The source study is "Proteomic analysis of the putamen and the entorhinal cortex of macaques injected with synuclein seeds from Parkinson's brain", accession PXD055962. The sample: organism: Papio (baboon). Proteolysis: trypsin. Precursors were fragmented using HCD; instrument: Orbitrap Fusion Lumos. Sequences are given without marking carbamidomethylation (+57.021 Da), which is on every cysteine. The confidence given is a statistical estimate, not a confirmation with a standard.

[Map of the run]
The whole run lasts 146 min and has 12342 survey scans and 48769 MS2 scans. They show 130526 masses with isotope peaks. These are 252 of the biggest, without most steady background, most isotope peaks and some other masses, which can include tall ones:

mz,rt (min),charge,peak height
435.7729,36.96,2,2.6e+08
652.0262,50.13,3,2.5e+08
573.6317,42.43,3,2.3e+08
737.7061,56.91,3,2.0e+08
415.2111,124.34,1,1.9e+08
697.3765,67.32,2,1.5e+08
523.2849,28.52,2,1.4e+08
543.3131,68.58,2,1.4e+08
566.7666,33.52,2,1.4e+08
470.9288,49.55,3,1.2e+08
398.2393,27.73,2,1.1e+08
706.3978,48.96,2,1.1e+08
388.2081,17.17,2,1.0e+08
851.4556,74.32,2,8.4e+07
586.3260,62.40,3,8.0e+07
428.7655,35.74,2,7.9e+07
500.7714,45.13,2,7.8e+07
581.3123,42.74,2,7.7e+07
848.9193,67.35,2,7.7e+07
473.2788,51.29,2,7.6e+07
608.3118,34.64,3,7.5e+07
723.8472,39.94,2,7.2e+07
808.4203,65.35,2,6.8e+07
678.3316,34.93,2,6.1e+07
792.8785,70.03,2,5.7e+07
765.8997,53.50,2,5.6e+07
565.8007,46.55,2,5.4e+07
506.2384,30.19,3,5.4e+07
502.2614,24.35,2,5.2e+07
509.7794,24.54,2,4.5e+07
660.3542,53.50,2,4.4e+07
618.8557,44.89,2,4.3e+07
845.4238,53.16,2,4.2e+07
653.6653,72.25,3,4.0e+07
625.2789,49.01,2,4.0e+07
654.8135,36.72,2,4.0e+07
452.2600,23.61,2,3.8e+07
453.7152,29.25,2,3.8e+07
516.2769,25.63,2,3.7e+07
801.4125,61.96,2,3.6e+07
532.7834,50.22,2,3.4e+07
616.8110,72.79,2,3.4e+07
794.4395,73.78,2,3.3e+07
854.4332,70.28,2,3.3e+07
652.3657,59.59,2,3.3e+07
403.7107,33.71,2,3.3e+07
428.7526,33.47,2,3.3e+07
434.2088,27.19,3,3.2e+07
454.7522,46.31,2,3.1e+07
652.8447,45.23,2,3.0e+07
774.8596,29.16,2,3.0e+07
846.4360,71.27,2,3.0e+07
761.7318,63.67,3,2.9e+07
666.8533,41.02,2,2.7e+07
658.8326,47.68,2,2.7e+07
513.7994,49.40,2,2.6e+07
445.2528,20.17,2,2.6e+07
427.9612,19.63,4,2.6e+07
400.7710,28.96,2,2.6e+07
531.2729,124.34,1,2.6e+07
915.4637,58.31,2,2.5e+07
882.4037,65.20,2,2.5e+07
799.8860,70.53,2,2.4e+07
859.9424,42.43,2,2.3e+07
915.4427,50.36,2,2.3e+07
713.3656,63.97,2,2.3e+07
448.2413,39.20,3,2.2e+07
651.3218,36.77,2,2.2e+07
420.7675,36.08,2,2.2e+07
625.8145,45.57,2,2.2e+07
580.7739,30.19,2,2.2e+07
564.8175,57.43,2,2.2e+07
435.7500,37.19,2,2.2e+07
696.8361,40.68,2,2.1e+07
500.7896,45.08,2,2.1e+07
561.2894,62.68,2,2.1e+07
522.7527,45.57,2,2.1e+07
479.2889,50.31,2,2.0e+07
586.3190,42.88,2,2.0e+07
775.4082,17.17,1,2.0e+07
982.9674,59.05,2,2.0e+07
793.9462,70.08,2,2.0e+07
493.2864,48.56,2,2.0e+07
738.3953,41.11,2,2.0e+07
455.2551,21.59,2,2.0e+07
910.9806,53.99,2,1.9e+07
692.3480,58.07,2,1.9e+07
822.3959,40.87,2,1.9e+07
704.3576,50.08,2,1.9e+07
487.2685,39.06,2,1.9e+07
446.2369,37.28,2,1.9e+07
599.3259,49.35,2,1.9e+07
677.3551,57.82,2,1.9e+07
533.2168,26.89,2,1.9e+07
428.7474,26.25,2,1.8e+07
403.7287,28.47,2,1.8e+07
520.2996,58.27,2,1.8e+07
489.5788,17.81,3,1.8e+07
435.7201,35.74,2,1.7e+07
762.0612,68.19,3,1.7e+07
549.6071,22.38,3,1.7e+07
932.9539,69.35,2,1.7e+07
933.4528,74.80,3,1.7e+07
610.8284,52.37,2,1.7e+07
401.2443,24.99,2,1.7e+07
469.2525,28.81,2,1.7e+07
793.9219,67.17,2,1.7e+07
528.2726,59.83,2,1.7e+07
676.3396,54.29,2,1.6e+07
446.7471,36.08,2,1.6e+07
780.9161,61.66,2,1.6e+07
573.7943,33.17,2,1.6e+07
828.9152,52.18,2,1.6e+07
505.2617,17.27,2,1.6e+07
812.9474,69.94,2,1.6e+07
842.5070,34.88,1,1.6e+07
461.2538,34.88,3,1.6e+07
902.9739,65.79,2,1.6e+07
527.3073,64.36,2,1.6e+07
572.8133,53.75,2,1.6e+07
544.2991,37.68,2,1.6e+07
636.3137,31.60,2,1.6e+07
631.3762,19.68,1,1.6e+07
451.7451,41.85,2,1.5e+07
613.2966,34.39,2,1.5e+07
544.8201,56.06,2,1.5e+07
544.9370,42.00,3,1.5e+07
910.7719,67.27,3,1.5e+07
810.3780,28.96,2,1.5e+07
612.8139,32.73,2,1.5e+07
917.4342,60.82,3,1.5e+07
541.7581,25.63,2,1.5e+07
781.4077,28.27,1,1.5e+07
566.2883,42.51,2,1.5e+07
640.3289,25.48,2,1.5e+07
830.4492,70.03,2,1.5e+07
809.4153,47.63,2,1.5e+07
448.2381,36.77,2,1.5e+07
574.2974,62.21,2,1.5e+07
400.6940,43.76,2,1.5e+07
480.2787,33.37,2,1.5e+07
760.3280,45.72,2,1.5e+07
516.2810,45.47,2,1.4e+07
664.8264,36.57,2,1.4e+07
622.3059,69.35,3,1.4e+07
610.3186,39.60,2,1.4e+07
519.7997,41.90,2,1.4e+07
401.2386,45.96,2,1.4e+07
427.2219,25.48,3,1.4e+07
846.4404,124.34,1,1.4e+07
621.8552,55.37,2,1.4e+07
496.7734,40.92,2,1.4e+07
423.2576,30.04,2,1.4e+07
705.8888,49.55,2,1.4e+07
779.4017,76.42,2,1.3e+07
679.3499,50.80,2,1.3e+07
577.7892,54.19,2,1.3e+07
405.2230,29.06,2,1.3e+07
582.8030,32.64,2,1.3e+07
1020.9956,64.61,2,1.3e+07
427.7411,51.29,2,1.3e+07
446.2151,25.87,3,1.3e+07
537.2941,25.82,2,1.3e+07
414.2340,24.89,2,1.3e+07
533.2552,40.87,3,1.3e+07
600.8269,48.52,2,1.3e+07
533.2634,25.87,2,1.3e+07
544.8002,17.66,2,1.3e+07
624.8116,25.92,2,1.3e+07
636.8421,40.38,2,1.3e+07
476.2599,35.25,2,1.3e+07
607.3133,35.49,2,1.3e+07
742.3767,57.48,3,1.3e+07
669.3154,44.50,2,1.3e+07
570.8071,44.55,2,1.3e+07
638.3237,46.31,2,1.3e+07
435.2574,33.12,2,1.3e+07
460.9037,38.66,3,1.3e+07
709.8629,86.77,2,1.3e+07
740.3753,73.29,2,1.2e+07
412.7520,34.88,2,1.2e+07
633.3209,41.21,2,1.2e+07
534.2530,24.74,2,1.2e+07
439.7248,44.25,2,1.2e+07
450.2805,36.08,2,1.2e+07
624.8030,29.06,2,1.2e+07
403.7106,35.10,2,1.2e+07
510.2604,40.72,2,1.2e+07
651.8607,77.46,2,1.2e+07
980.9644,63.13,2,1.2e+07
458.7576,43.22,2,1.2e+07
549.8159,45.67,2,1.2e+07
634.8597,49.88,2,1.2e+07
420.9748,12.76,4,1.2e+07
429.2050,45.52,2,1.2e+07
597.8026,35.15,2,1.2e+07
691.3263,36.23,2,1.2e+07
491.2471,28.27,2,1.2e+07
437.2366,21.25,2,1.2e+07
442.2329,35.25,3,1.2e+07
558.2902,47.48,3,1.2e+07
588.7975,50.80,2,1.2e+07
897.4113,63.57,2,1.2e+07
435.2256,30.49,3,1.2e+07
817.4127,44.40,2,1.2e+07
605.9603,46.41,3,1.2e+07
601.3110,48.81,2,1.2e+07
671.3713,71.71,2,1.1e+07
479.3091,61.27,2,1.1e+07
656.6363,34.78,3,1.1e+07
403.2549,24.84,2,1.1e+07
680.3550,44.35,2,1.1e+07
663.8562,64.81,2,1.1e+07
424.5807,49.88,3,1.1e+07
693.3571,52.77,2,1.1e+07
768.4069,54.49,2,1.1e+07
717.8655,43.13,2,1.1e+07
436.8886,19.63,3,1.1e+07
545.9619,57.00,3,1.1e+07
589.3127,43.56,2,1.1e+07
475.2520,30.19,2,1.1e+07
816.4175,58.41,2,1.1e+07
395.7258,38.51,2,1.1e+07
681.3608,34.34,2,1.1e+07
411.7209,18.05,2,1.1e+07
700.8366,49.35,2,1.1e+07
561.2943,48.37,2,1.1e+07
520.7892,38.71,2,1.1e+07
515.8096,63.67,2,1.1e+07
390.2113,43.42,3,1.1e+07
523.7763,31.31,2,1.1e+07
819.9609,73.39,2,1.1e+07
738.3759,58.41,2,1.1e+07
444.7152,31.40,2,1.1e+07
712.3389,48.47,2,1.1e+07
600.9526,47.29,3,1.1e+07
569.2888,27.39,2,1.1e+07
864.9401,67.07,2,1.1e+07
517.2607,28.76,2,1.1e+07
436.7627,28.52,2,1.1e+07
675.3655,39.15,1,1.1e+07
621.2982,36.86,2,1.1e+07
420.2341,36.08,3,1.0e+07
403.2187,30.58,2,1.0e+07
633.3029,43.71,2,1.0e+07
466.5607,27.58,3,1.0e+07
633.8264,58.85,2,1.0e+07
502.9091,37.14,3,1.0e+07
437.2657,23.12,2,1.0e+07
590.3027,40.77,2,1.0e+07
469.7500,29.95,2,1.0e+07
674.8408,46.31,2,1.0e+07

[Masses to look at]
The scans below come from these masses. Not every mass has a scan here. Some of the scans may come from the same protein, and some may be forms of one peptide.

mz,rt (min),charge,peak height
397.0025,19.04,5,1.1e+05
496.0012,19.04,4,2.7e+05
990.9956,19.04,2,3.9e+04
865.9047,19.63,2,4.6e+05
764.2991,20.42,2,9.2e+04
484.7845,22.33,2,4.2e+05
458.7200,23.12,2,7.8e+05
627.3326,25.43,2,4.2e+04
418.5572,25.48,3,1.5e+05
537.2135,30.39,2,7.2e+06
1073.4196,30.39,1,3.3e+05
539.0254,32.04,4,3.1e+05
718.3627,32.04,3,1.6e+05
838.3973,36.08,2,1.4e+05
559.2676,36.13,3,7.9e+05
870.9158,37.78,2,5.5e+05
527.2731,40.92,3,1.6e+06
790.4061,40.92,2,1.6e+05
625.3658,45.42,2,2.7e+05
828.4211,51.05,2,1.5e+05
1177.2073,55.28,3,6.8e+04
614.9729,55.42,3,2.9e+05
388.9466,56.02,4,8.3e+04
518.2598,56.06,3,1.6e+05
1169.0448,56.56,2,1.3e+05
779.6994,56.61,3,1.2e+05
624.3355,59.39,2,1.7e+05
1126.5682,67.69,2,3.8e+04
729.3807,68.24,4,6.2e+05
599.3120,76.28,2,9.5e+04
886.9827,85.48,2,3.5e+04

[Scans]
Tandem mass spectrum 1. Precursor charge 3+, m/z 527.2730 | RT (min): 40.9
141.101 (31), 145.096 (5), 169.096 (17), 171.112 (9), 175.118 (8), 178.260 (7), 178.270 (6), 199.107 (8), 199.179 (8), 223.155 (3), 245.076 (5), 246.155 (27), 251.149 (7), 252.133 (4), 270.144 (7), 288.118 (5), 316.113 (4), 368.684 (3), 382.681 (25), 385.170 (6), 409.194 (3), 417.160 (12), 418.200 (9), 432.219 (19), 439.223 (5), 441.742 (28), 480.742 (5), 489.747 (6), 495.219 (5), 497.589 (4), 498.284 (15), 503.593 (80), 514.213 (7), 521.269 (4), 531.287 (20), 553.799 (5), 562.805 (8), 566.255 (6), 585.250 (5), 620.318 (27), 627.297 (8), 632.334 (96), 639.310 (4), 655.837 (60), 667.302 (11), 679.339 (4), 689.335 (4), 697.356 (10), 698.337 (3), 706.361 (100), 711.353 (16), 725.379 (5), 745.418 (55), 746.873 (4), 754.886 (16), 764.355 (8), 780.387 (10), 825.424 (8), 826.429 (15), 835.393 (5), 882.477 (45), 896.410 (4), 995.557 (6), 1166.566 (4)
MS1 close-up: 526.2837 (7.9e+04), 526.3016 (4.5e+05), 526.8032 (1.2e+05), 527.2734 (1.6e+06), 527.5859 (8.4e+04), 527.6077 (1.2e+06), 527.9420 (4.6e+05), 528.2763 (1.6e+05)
Proposed sequence: APTADEIHITVGEAR (confidence 99%)
Fragment assignments: 141.10 -> a2; 169.10 -> b2; 171.11 -> internal PT-CO; 175.12 -> y1; 199.11 -> internal PT; 223.16 -> internal IH-CO; 245.08 -> internal DE; 246.16 -> y2; 251.15 -> internal IH; 252.13 -> b3-H2O; 270.14 -> b3; 288.12 -> internal TAD; 316.11 -> internal ADE; 385.17 -> internal PTAD; 409.19 -> b8-H2O^2; 417.16 -> internal TADE; 418.20 -> b8^2; 432.22 -> y4; 441.74 -> y8^2; 495.22 -> internal DEIH; 498.28 -> y9^2; 503.59 -> y14^3; 514.21 -> internal PTADE; 521.27 -> precursor-H2O^3; 531.29 -> y5; 553.80 -> y10-H2O^2; 562.81 -> y10^2; 585.25 -> b6; 620.32 -> y11^2; 627.30 -> internal PTADEI; 632.33 -> y6; 655.84 -> y12^2; 697.36 -> y13-H2O^2; 698.34 -> b7; 706.36 -> y13^2; 745.42 -> y7; 754.89 -> y14^2; 835.39 -> b8; 882.48 -> y8; 995.56 -> y9

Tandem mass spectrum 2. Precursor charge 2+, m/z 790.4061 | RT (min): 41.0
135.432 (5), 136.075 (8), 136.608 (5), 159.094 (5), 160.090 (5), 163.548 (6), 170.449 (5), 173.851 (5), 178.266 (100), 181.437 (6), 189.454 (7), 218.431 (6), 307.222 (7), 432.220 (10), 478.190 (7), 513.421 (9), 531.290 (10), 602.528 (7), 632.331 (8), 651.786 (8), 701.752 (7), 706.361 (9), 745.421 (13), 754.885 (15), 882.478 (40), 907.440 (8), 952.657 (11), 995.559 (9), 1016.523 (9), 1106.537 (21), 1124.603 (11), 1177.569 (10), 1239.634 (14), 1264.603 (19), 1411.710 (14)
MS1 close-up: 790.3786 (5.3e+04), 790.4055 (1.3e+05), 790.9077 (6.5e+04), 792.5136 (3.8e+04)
Same neutral mass as scan 1, in a different charge state and at about the same time. Recurring here: that scan's y4, y5, y6, y7, y8, y9, y13^2 and y14^2.
Proposed sequence: APTADEIHITVGEAR (confidence 99%)
Fragment assignments: 432.22 -> y4; 531.29 -> y5; 632.33 -> y6; 706.36 -> y13^2; 745.42 -> y7; 754.89 -> y14^2; 882.48 -> y8; 995.56 -> y9; 1124.60 -> y10; 1239.63 -> y11; 1411.71 -> y13

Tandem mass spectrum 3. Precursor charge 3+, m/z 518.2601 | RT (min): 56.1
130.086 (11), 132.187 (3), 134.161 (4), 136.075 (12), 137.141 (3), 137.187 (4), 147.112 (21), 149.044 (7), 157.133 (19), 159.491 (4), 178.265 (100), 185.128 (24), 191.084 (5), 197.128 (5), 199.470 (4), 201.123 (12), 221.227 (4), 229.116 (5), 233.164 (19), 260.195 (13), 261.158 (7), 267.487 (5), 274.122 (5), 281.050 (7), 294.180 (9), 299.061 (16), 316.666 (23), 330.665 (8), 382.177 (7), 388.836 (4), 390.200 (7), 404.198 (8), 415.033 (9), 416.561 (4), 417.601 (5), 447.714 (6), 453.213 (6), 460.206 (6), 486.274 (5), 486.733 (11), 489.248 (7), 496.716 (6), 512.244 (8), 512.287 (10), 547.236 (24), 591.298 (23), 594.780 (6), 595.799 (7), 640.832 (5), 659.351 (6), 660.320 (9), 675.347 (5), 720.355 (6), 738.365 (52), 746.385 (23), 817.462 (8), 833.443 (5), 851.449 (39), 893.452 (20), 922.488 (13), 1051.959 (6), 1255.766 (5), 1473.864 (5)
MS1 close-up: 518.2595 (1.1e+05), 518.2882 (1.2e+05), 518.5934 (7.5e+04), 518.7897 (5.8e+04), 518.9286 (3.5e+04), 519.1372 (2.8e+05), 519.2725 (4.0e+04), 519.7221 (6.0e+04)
Proposed sequence: SGQHHIFSFFAFK (confidence 99%)
Fragment assignments: 130.09 -> y1-NH3; 147.11 -> y1; 274.12 -> b5^2; 294.18 -> y2; 330.67 -> b6^2; 382.18 -> internal FSF; 404.20 -> b7^2; 447.71 -> b8^2; 453.21 -> internal SFFA; 460.21 -> internal GQHH; 489.25 -> y12^3; 512.24 -> b9-H2O^2; 512.29 -> y4; 547.24 -> b5; 594.78 -> b10^2; 640.83 -> y10^2; 659.35 -> y5; 660.32 -> b6; 746.39 -> y6; 893.45 -> y7
Further peaks fit a co-eluting peptide: LAIFTDDIK (2+, m/z 518.29): 185.13 -> b2; 260.20 -> y2; 591.30 -> y5; 738.37 -> y6; 851.45 -> y7; 922.49 -> y8

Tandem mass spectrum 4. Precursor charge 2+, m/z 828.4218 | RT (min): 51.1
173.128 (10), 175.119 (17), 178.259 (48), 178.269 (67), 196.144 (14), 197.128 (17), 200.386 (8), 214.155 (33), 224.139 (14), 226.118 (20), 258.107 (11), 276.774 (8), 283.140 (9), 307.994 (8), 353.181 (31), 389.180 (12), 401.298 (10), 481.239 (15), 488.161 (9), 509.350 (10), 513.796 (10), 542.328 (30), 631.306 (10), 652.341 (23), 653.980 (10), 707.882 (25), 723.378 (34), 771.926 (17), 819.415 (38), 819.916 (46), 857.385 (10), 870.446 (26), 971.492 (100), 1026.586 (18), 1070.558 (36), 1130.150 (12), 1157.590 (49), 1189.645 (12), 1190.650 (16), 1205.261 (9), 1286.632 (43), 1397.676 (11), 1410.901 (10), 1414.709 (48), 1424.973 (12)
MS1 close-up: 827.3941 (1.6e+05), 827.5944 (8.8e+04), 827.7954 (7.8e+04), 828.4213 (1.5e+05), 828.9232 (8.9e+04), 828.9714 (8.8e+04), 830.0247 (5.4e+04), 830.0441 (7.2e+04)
Proposed sequence: QIQESVTFASQVYR (confidence 99%)
Fragment assignments: 175.12 -> y1; 214.16 -> a2; 224.14 -> b2-H2O; 258.11 -> internal QE; 353.18 -> b3-NH3; 481.24 -> b4-H2O; 652.34 -> y5; 723.38 -> y6; 819.42 -> precursor-H2O^2; 819.92 -> precursor-NH3^2; 870.45 -> y7; 971.49 -> y8; 1070.56 -> y9; 1157.59 -> y10; 1286.63 -> y11; 1397.68 -> y12-NH3; 1414.71 -> y12

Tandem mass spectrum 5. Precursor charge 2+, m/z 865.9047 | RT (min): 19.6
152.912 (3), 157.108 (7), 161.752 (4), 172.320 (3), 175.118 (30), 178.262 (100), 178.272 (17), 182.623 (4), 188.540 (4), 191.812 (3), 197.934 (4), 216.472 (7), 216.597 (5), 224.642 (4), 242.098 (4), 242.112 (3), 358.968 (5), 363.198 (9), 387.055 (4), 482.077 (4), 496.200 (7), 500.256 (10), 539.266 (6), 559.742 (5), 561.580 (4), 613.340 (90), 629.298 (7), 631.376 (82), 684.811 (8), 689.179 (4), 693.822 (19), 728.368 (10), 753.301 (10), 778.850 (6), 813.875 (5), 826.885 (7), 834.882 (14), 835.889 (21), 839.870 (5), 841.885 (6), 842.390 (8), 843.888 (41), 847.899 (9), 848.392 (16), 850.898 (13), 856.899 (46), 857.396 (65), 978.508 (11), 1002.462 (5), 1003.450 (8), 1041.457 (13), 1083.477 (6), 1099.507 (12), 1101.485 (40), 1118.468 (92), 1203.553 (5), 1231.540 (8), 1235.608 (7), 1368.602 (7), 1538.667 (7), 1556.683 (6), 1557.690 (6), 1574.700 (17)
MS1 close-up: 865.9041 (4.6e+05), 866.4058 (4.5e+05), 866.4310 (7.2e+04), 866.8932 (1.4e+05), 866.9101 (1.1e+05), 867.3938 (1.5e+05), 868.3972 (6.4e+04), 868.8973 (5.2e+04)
Proposed sequence: SKEEQELHDIHSTR with a sodium ion in place of a proton (+21.982 Da) (unlocalised) (confidence 90%)
Fragment assignments: 157.11 -> y1-H2O; 175.12 -> y1; 363.20 -> y3; 496.20 -> b4; 500.26 -> y4; 559.74 -> b9^2; 613.34 -> y5; 684.81 -> b11^2; 728.37 -> y6; 753.30 -> b6; 778.85 -> b13^2; 813.88 -> y13-NH3^2; 856.90 -> precursor-H2O^2; 857.40 -> precursor-NH3^2; 978.51 -> y8; 1003.45 -> b8; 1118.47 -> b9; 1235.61 -> y10; 1368.60 -> b11; 1538.67 -> b13-H2O; 1556.68 -> b13; 1557.69 -> b13 M+1

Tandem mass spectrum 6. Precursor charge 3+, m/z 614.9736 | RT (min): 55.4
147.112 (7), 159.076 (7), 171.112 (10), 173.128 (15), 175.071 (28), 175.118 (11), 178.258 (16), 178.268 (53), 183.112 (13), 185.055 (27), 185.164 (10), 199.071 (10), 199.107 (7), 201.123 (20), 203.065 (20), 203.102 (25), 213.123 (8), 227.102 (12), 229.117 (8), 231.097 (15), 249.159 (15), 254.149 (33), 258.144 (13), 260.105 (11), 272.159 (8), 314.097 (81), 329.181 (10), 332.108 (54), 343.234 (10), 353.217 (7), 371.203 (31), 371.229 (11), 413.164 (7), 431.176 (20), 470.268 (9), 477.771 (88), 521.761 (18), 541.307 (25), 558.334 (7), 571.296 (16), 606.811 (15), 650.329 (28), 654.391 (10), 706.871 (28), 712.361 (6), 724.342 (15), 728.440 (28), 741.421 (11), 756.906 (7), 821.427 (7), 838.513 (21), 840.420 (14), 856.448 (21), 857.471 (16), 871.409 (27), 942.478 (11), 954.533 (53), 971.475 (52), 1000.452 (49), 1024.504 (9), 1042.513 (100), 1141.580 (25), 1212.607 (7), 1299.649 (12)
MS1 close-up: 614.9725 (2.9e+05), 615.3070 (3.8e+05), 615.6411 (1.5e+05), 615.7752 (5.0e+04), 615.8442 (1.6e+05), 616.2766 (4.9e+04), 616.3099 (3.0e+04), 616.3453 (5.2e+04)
Proposed sequence: DSEVLSAVADDSLAVSHK (confidence 99%)
Fragment assignments: 147.11 -> y1; 159.08 -> internal SA; 171.11 -> internal AV; 173.13 -> internal LS-CO; 175.07 -> a2; 183.11 -> internal LS-H2O; 185.06 -> b2-H2O; 201.12 -> internal LS; 203.07 -> b2; 229.12 -> internal EV; 254.15 -> internal LSA-H2O; 258.14 -> internal SAV; 272.16 -> internal LSA; 314.10 -> b3-H2O; 329.18 -> internal SAVA; 332.11 -> b3; 371.20 -> y3; 371.23 -> internal VLSA; 413.16 -> b4-H2O; 431.18 -> b4; 470.27 -> y4; 521.76 -> y10^2; 541.31 -> y5; 571.30 -> y11^2; 606.81 -> y12^2; 650.33 -> y13^2; 654.39 -> y6; 706.87 -> y14^2; 741.42 -> y7; 856.45 -> y8; 971.48 -> y9; 1024.50 -> y10-H2O; 1042.51 -> y10; 1141.58 -> y11; 1212.61 -> y12; 1299.65 -> y13

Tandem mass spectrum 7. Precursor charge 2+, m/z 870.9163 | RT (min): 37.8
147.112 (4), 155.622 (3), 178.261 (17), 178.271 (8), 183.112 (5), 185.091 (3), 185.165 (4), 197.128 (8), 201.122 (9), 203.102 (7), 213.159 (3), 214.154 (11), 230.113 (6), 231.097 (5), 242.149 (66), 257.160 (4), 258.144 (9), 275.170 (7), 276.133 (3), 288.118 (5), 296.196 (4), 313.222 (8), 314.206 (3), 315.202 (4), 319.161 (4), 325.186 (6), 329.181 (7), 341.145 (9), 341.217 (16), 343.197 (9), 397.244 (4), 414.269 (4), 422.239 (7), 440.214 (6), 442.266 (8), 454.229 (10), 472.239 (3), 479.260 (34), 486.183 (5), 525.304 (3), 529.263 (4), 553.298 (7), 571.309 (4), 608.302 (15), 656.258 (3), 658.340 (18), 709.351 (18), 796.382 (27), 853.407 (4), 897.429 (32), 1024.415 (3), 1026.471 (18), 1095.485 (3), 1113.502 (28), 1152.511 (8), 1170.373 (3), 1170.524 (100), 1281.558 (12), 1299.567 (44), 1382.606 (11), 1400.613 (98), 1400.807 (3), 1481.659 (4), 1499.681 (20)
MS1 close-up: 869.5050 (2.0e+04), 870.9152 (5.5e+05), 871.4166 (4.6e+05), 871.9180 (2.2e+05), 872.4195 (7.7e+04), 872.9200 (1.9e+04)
Proposed sequence: GAIVTEGSETSTEGFQK (confidence 99%)
Fragment assignments: 147.11 -> y1; 183.11 -> internal VT-H2O; 185.17 -> internal IV-CO; 201.12 -> internal VT; 203.10 -> internal TE-CO; 213.16 -> internal IV; 214.15 -> a3; 231.10 -> internal TE; 242.15 -> b3; 257.16 -> y2-H2O; 258.14 -> y2-NH3; 275.17 -> y2; 276.13 -> internal FQ; 288.12 -> internal TEG; 296.20 -> internal IVT-H2O; 313.22 -> a4; 314.21 -> internal IVT; 341.22 -> b4; 414.27 -> a5; 422.24 -> y3; 440.21 -> y8-H2O^2; 442.27 -> b5; 479.26 -> y4; 553.30 -> b6-H2O; 571.31 -> b6; 608.30 -> y5; 709.35 -> y6; 796.38 -> y7; 897.43 -> y8; 1026.47 -> y9; 1095.49 -> y10-H2O; 1113.50 -> y10; 1152.51 -> y11-H2O; 1170.52 -> y11; 1281.56 -> y12-H2O; 1299.57 -> y12; 1382.61 -> y13-H2O; 1400.61 -> y13; 1481.66 -> y14-H2O; 1499.68 -> y14

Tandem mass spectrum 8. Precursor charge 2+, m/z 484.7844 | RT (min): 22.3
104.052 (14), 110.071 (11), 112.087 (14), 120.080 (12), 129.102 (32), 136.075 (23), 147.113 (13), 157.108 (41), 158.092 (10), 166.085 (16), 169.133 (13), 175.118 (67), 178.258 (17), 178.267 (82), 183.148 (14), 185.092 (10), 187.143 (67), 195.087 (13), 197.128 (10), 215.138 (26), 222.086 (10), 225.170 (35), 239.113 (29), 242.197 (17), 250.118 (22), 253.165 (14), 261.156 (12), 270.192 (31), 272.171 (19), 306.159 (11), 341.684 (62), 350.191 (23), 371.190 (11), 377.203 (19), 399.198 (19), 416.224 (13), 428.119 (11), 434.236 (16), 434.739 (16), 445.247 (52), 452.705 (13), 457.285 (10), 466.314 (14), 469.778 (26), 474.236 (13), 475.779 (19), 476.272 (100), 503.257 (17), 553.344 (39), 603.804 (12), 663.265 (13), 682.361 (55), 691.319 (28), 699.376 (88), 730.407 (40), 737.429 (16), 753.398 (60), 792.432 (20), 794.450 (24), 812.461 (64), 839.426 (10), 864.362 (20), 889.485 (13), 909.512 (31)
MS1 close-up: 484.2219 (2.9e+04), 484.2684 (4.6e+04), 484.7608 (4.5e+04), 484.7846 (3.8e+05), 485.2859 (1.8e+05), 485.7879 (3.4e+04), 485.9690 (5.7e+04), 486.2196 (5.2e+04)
Proposed sequence: RLPVSPSGR (confidence 99%)
Fragment assignments: 112.09 -> imm R-NH3; 157.11 -> y1-H2O; 158.09 -> y1-NH3; 169.13 -> internal PV-CO; 175.12 -> y1; 185.09 -> internal SP; 197.13 -> internal PV; 242.20 -> a2; 253.17 -> b2-NH3; 270.19 -> b2; 350.19 -> y7^2; 371.19 -> internal VSPS; 399.20 -> y4-NH3; 416.22 -> y4; 466.31 -> b4; 475.78 -> precursor-H2O^2; 476.27 -> precursor-NH3^2; 503.26 -> y5; 553.34 -> b5; 699.38 -> y7; 737.43 -> b7; 794.45 -> b8; 812.46 -> y8

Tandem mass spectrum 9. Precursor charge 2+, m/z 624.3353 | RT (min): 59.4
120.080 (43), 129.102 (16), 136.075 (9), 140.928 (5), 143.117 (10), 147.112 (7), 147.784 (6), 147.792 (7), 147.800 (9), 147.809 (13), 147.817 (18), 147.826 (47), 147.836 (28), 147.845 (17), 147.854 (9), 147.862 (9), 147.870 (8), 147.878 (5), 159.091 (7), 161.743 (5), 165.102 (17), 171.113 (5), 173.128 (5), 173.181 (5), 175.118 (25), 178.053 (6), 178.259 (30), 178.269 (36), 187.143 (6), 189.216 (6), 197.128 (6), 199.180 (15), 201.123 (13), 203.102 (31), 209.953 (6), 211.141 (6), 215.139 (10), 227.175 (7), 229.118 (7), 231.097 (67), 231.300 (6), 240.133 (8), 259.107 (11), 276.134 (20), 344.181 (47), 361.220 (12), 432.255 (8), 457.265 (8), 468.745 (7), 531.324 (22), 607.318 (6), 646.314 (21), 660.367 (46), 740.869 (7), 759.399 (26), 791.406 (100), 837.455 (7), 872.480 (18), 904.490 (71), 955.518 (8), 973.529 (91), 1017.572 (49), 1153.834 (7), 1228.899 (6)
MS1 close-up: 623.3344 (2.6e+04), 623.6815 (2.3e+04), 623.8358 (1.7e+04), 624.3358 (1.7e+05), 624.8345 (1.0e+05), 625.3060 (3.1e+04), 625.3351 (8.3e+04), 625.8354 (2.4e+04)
Proposed sequence: TELLMEVASVR (confidence 99%)
Fragment assignments: 143.12 -> internal VA-CO; 171.11 -> internal VA; 175.12 -> y1; 199.18 -> internal LL-CO; 201.12 -> internal EV-CO; 203.10 -> a2; 227.18 -> internal LL; 229.12 -> internal EV; 231.10 -> b2; 344.18 -> b3; 361.22 -> y3; 432.26 -> y4; 457.27 -> b4; 531.32 -> y5; 660.37 -> y6; 791.41 -> y7; 904.49 -> y8; 1017.57 -> y9

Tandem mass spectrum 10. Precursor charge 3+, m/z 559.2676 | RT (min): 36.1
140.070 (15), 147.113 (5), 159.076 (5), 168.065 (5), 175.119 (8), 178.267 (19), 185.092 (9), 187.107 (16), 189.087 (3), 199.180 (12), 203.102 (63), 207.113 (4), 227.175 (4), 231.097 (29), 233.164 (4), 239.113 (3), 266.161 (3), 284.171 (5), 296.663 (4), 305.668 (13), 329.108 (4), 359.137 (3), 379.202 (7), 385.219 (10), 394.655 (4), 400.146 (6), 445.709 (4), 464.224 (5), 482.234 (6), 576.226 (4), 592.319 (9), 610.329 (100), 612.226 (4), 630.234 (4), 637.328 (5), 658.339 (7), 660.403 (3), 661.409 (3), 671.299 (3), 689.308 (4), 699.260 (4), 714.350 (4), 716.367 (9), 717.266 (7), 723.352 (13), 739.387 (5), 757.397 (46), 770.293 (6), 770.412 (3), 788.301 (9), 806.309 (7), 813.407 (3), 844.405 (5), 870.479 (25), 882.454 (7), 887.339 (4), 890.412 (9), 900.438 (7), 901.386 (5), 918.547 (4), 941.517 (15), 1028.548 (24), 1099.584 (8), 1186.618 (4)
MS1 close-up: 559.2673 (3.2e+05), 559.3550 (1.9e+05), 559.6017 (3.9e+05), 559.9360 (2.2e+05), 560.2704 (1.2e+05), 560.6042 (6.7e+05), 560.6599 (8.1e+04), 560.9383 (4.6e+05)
Proposed sequence: TEGDSSASALFPQTHK (confidence 99%)
Fragment assignments: 147.11 -> y1; 159.08 -> internal SA; 203.10 -> a2; 231.10 -> b2; 239.11 -> internal TH; 266.16 -> y2-H2O; 284.17 -> y2; 296.66 -> y5-H2O^2; 305.67 -> y5^2; 379.20 -> y6^2; 385.22 -> y3; 464.22 -> internal PQTH; 592.32 -> y5-H2O; 610.33 -> y5; 630.23 -> b7-H2O; 637.33 -> y12^2; 714.35 -> y14-H2O^2; 717.27 -> b8-H2O; 723.35 -> y14^2; 739.39 -> y6-H2O; 757.40 -> y6; 788.30 -> b9-H2O; 806.31 -> b9; 870.48 -> y7; 901.39 -> b10-H2O; 941.52 -> y8; 1028.55 -> y9; 1099.58 -> y10; 1186.62 -> y11

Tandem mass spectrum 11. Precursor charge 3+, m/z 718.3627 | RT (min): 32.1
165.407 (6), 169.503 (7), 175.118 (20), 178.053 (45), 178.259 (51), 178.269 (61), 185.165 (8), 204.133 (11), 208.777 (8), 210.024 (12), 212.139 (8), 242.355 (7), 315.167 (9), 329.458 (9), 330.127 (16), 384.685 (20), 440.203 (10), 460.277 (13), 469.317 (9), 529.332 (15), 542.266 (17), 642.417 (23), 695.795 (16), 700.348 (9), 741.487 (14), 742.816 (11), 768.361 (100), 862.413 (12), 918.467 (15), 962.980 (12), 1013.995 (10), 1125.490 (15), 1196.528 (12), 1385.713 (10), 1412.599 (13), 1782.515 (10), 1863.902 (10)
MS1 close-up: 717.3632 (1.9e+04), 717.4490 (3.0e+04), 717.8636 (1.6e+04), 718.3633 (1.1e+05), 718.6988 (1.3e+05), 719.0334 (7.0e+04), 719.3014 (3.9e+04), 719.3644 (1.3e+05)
Proposed sequence: KTSLVIVESADNQPETHER (confidence 99%)
Fragment assignments: 175.12 -> y1; 212.14 -> b2-H2O; 384.69 -> y6^2; 440.20 -> y7-NH3^2; 529.33 -> b5; 542.27 -> y4; 642.42 -> b6; 741.49 -> b7; 768.36 -> y6; 862.41 -> y15^2; 1125.49 -> y9; 1196.53 -> y10; 1385.71 -> b13; 1412.60 -> y12

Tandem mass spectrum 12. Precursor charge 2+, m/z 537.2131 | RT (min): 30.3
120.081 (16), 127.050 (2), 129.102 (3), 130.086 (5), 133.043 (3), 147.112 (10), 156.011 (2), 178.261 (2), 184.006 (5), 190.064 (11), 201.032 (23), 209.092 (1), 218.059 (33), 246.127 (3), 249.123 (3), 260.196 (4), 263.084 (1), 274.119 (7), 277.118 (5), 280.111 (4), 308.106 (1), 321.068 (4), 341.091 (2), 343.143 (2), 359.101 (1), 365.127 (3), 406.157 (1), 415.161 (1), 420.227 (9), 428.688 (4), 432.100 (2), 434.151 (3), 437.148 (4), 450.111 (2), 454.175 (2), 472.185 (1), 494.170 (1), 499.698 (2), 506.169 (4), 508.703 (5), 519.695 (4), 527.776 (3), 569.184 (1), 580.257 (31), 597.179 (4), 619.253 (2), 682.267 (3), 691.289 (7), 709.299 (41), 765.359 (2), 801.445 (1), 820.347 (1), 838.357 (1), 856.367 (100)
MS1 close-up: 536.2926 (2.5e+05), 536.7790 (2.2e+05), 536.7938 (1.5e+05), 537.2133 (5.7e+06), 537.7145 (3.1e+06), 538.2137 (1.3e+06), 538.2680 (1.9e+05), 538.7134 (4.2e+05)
Proposed sequence: GCFECCIK (confidence 99%)
Fragment assignments: 120.08 -> imm F; 129.10 -> y1-H2O; 130.09 -> y1-NH3; 133.04 -> imm C(cam); 147.11 -> y1; 190.06 -> a2; 218.06 -> b2; 249.12 -> internal FE-CO; 260.20 -> y2; 277.12 -> internal FE; 280.11 -> internal CF-CO; 308.11 -> internal CF; 321.07 -> internal CC; 365.13 -> b3; 420.23 -> y3; 428.69 -> y6^2; 432.10 -> internal ECC-H2O; 434.15 -> internal CCI; 437.15 -> internal CFE; 450.11 -> internal ECC; 494.17 -> b4; 499.70 -> y7-H2O^2; 508.70 -> y7^2; 580.26 -> y4; 597.18 -> internal CFEC; 691.29 -> y5-H2O; 709.30 -> y5; 838.36 -> y6-H2O; 856.37 -> y6

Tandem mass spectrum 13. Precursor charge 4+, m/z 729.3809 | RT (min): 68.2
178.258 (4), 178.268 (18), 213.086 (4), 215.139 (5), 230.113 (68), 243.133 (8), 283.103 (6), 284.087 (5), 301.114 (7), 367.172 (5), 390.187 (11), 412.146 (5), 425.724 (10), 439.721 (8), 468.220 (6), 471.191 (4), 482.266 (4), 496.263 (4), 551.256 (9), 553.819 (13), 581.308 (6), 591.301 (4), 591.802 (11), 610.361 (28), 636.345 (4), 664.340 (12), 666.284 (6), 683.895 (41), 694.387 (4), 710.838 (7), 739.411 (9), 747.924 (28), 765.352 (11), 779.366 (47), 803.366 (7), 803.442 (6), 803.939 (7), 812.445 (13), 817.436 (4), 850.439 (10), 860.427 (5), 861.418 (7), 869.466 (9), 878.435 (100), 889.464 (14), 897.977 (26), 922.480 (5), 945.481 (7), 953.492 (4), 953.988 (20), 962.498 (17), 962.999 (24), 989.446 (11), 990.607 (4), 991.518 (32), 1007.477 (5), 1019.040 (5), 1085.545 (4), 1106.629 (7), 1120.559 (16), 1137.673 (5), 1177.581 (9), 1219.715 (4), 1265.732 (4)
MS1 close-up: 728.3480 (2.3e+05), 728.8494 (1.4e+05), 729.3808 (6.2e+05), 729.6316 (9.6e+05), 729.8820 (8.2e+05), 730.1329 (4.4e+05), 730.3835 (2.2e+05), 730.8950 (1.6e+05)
Proposed sequence: unknown

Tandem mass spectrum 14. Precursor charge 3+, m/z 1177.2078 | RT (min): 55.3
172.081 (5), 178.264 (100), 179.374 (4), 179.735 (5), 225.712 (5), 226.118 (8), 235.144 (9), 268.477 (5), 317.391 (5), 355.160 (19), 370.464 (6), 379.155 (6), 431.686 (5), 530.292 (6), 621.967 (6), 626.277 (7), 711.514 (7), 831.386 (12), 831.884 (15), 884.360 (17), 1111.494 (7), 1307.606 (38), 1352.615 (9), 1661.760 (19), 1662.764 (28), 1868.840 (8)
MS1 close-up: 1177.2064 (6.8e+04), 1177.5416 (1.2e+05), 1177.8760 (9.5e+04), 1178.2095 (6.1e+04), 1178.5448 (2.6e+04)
Proposed sequence: YVSSEGTEKEEITVQGMPQEPVNIEEGDGYSK (confidence 60%); another sequence or form (confidence 40%)
Fragment assignments: 226.12 -> internal PQ; 235.14 -> a2; 355.16 -> internal PQE; 626.28 -> y6; 831.39 -> y15^2; 831.88 -> b15-H2O^2; 884.36 -> y8; 1111.49 -> y10; 1307.61 -> y12; 1352.62 -> b12; 1661.76 -> y15; 1662.76 -> b15-H2O; 1868.84 -> b17

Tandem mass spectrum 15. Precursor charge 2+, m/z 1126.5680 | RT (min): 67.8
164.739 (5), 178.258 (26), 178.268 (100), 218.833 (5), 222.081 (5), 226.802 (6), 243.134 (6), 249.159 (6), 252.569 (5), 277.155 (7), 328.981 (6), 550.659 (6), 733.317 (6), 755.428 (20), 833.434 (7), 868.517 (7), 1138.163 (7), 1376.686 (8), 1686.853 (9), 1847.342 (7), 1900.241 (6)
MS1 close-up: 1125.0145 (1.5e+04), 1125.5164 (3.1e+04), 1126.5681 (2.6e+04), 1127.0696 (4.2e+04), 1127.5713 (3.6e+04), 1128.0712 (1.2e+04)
Proposed sequence: LYTTSPNVEESYLPSPDVLK (confidence 90%)
Fragment assignments: 249.16 -> a2; 277.16 -> b2; 755.43 -> y7; 868.52 -> y8; 1376.69 -> y12; 1686.85 -> y15

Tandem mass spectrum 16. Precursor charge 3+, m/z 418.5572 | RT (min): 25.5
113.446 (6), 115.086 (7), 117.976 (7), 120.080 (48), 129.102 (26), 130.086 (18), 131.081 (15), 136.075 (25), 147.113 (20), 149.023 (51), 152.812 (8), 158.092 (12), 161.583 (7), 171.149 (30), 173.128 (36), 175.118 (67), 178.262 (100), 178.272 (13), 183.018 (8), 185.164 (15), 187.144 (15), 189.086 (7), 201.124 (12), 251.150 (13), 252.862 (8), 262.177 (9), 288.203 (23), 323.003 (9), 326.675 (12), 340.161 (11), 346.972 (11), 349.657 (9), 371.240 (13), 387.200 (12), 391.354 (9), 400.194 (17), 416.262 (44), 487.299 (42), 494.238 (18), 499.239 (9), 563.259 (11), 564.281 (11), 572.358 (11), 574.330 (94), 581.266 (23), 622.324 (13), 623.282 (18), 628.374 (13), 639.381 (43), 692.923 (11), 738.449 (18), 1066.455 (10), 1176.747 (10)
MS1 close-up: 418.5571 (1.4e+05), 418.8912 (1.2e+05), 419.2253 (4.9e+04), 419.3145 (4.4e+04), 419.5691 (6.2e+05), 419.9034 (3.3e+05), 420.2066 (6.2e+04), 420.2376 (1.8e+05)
Proposed sequence: NIHESVSAQIR (confidence 99%)
Fragment assignments: 158.09 -> y1-NH3; 175.12 -> y1; 288.20 -> y2; 416.26 -> y3; 487.30 -> y4; 494.24 -> b4; 563.26 -> b5-H2O; 574.33 -> y5; 581.27 -> b5

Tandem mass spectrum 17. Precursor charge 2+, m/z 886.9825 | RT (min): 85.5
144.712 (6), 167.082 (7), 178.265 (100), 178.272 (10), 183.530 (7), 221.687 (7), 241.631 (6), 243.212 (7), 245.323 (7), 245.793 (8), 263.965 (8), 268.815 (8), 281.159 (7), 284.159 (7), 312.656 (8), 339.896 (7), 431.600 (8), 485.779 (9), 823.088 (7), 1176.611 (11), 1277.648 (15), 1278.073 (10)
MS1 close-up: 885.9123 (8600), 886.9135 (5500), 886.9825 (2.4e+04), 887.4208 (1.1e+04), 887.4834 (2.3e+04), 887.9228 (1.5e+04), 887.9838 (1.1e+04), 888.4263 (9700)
Proposed sequence: IPSVVTGTDVVQWLMK (confidence 60%); another sequence or form (confidence 40%)
Fragment assignments: 1176.61 -> y10; 1277.65 -> y11

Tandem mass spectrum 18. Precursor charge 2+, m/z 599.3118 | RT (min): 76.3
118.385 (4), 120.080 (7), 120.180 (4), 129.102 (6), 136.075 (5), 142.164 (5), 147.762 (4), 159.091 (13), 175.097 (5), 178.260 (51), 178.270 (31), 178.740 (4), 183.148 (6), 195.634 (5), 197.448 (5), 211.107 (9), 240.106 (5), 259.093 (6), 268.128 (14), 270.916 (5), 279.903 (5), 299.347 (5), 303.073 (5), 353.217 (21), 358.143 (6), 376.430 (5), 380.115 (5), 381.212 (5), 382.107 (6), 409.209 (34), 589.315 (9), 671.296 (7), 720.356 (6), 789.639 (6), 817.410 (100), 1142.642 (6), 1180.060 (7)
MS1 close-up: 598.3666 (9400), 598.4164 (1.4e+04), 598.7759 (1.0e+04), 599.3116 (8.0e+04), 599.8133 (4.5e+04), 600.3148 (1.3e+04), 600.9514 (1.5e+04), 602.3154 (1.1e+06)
Proposed sequence: IN[-17.0265]GIPMEELAK (confidence 75%); another sequence or form (confidence 25%)
Fragment assignments: 129.10 -> y1-H2O; 211.11 -> b2; 259.09 -> internal EE; 268.13 -> b3; 353.22 -> a4; 358.14 -> internal PME; 381.21 -> b4; 409.21 -> y7^2; 589.32 -> y5; 720.36 -> y6; 817.41 -> y7

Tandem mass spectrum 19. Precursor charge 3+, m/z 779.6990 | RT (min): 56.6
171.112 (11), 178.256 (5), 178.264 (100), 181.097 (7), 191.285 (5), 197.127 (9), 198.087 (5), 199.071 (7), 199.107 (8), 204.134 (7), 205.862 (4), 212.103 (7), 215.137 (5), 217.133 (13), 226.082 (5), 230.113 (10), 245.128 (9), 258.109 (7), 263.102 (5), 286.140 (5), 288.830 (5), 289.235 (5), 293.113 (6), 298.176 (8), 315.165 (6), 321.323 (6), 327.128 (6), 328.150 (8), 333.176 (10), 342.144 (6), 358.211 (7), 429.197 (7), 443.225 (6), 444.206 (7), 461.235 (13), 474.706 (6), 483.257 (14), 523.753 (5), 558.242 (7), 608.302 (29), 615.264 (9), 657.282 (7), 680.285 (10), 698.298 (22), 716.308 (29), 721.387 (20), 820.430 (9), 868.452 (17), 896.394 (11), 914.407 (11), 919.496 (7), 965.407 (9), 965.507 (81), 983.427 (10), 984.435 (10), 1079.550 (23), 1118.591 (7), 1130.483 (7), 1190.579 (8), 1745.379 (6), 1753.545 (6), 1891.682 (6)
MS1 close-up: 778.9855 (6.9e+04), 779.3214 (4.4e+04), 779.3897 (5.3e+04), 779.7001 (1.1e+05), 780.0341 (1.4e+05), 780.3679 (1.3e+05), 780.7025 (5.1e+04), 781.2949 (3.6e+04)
Proposed sequence: TPTEEGTPTSEQNPFLFQEGK (confidence 98%)
Fragment assignments: 171.11 -> a2; 181.10 -> b2-H2O; 199.11 -> b2; 204.13 -> y2; 212.10 -> internal NP; 217.13 -> internal PF-CO; 230.11 -> internal EQ-CO; 245.13 -> internal PF; 258.11 -> internal EQ; 286.14 -> internal PTS; 315.17 -> y3-H2O; 328.15 -> internal PTE; 333.18 -> y3; 358.21 -> internal PFL; 429.20 -> b4; 443.23 -> y4-H2O; 444.21 -> y4-NH3; 461.24 -> y4; 483.26 -> y8^2; 558.24 -> b5; 608.30 -> y5; 615.26 -> b6; 657.28 -> internal PTSEQN; 698.30 -> b7-H2O; 716.31 -> b7; 721.39 -> y6; 868.45 -> y7; 896.39 -> b9-H2O; 914.41 -> b9; 965.51 -> y8; 983.43 -> b10-H2O; 984.44 -> b10-H2O M+1; 1079.55 -> y9; 1130.48 -> b11; 1190.58 -> y10-NH3

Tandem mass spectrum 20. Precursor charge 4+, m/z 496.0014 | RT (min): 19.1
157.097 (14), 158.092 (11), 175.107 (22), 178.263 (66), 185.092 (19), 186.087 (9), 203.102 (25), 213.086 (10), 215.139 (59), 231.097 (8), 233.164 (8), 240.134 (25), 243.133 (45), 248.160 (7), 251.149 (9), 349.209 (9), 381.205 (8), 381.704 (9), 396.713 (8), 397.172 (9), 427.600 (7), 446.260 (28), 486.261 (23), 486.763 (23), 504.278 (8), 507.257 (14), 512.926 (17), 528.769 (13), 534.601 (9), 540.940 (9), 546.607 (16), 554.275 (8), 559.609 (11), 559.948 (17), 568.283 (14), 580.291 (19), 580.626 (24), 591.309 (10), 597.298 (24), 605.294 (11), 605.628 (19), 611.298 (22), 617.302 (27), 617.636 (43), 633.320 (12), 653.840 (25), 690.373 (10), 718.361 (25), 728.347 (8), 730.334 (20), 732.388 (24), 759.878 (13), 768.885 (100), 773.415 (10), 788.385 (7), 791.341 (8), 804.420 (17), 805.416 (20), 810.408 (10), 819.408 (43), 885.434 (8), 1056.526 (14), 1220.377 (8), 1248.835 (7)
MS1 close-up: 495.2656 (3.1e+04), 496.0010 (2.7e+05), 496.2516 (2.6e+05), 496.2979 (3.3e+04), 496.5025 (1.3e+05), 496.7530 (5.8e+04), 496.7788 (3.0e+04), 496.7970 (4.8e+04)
Proposed sequence: IETTTEIHSEKEHPTTK (confidence 99%)
Fragment assignments: 175.11 -> y3^2; 185.09 -> internal TT-H2O; 203.10 -> internal TT; 213.09 -> internal ET-H2O; 215.14 -> a2; 231.10 -> internal ET; 243.13 -> b2; 248.16 -> y2; 251.15 -> internal IH; 349.21 -> y3; 446.26 -> y4; 512.93 -> y13^3; 528.77 -> y9^2; 546.61 -> y14^3; 580.29 -> y15^3; 580.63 -> y15^3 M+1; 597.30 -> y10^2; 653.84 -> y11^2; 718.36 -> y12^2; 759.88 -> y13-H2O^2; 768.89 -> y13^2; 810.41 -> y14-H2O^2; 819.41 -> y14^2; 1056.53 -> y9

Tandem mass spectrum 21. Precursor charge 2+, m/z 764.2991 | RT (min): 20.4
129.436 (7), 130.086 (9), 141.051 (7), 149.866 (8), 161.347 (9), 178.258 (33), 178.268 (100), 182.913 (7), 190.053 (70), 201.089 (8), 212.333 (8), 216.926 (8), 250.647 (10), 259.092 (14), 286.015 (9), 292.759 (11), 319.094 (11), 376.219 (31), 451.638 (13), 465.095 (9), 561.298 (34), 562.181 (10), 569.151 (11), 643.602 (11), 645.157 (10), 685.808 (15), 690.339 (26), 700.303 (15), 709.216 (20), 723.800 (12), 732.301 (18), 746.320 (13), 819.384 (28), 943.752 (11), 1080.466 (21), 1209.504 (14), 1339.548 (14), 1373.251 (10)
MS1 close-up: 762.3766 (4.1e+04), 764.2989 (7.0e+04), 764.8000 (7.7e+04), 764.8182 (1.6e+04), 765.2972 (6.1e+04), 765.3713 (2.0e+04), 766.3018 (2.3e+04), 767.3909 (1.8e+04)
Proposed sequence: [+42.0106]-M[+15.9949]EENM[+15.9949]EEGQTQK (confidence 99%)
Fragment assignments: 130.09 -> y1-NH3; 190.05 -> b1; 259.09 -> internal EE; 319.09 -> b2; 376.22 -> y3; 561.30 -> y5; 562.18 -> b4; 690.34 -> y6; 709.22 -> b5; 732.30 -> precursor-CH4SO^2; 819.38 -> y7; 1080.47 -> y9; 1209.50 -> y10

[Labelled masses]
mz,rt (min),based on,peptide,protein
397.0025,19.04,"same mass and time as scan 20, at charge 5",IETTTEIHSEKEHPTTK,ANK2
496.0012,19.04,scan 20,IETTTEIHSEKEHPTTK,ANK2
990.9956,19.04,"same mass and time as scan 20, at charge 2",IETTTEIHSEKEHPTTK,ANK2
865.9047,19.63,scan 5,"SKEEQELHDIHSTR and a sodium ion in place of a proton (+21.982 Da), position not fixed by the fragments",GPM6A
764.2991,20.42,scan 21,[+42.0106]-M[+15.9949]EENM[+15.9949]EEGQTQK,GPM6A
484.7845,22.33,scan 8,RLPVSPSGR,ANK2
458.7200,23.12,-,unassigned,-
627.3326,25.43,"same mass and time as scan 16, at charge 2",NIHESVSAQIR,CAMK1D
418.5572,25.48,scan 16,NIHESVSAQIR,CAMK1D
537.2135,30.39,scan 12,GCFECCIK,GPM6A
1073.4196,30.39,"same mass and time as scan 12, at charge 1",GCFECCIK,GPM6A
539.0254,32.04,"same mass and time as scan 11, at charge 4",KTSLVIVESADNQPETHER,ANK2
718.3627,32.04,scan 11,KTSLVIVESADNQPETHER,ANK2
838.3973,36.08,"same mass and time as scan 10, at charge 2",TEGDSSASALFPQTHK,ANK2
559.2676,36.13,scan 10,TEGDSSASALFPQTHK,ANK2
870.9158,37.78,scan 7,GAIVTEGSETSTEGFQK,ANK2
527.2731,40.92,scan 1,APTADEIHITVGEAR,PRKCG
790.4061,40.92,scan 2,APTADEIHITVGEAR,PRKCG
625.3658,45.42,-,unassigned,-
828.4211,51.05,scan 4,QIQESVTFASQVYR,ANK2
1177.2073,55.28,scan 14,YVSSEGTEKEEITVQGMPQEPVNIEEGDGYSK (uncertain),"ANK2, if the peptide is right"
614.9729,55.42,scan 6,DSEVLSAVADDSLAVSHK,ANK2
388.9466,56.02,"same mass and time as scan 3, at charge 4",SGQHHIFSFFAFK,ANK2
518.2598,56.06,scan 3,SGQHHIFSFFAFK,ANK2
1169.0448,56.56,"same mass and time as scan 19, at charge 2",TPTEEGTPTSEQNPFLFQEGK,ANK2
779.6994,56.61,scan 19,TPTEEGTPTSEQNPFLFQEGK,ANK2
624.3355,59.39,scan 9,TELLMEVASVR,ANK2
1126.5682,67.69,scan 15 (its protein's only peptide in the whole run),LYTTSPNVEESYLPSPDVLK,PLCL2 (rests on one peptide)
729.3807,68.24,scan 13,unassigned,-
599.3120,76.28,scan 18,IN[-17.0265]GIPMEELAK (uncertain),"L1CAM, if the peptide is right"
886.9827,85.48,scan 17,IPSVVTGTDVVQWLMK (uncertain),"RGS6, if the peptide is right"

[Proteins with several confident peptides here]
- Scans 3, 4, 6, 7, 8, 9, 10, 11, 19 and 20: 10 peptides of Ankyrin 2 (ANK2, A0A2I3MZ30, Papio anubis). These scans cover residues 1333-1346, 1422-1434, 1944-1952, 2275-2291, 2301-2317, 2425-2442, 2504-2514, 3095-3115, 3739-3754 and 3851-3869 of its 4144 residues. Scan 14 may belong here too.
- Scans 5, 12 and 21: 3 peptides of Neuronal membrane glycoprotein M6-a (GPM6A, A0A8I5MVU4, Papio anubis). These scans cover residues 1-20 and 256-269 of its 278 residues.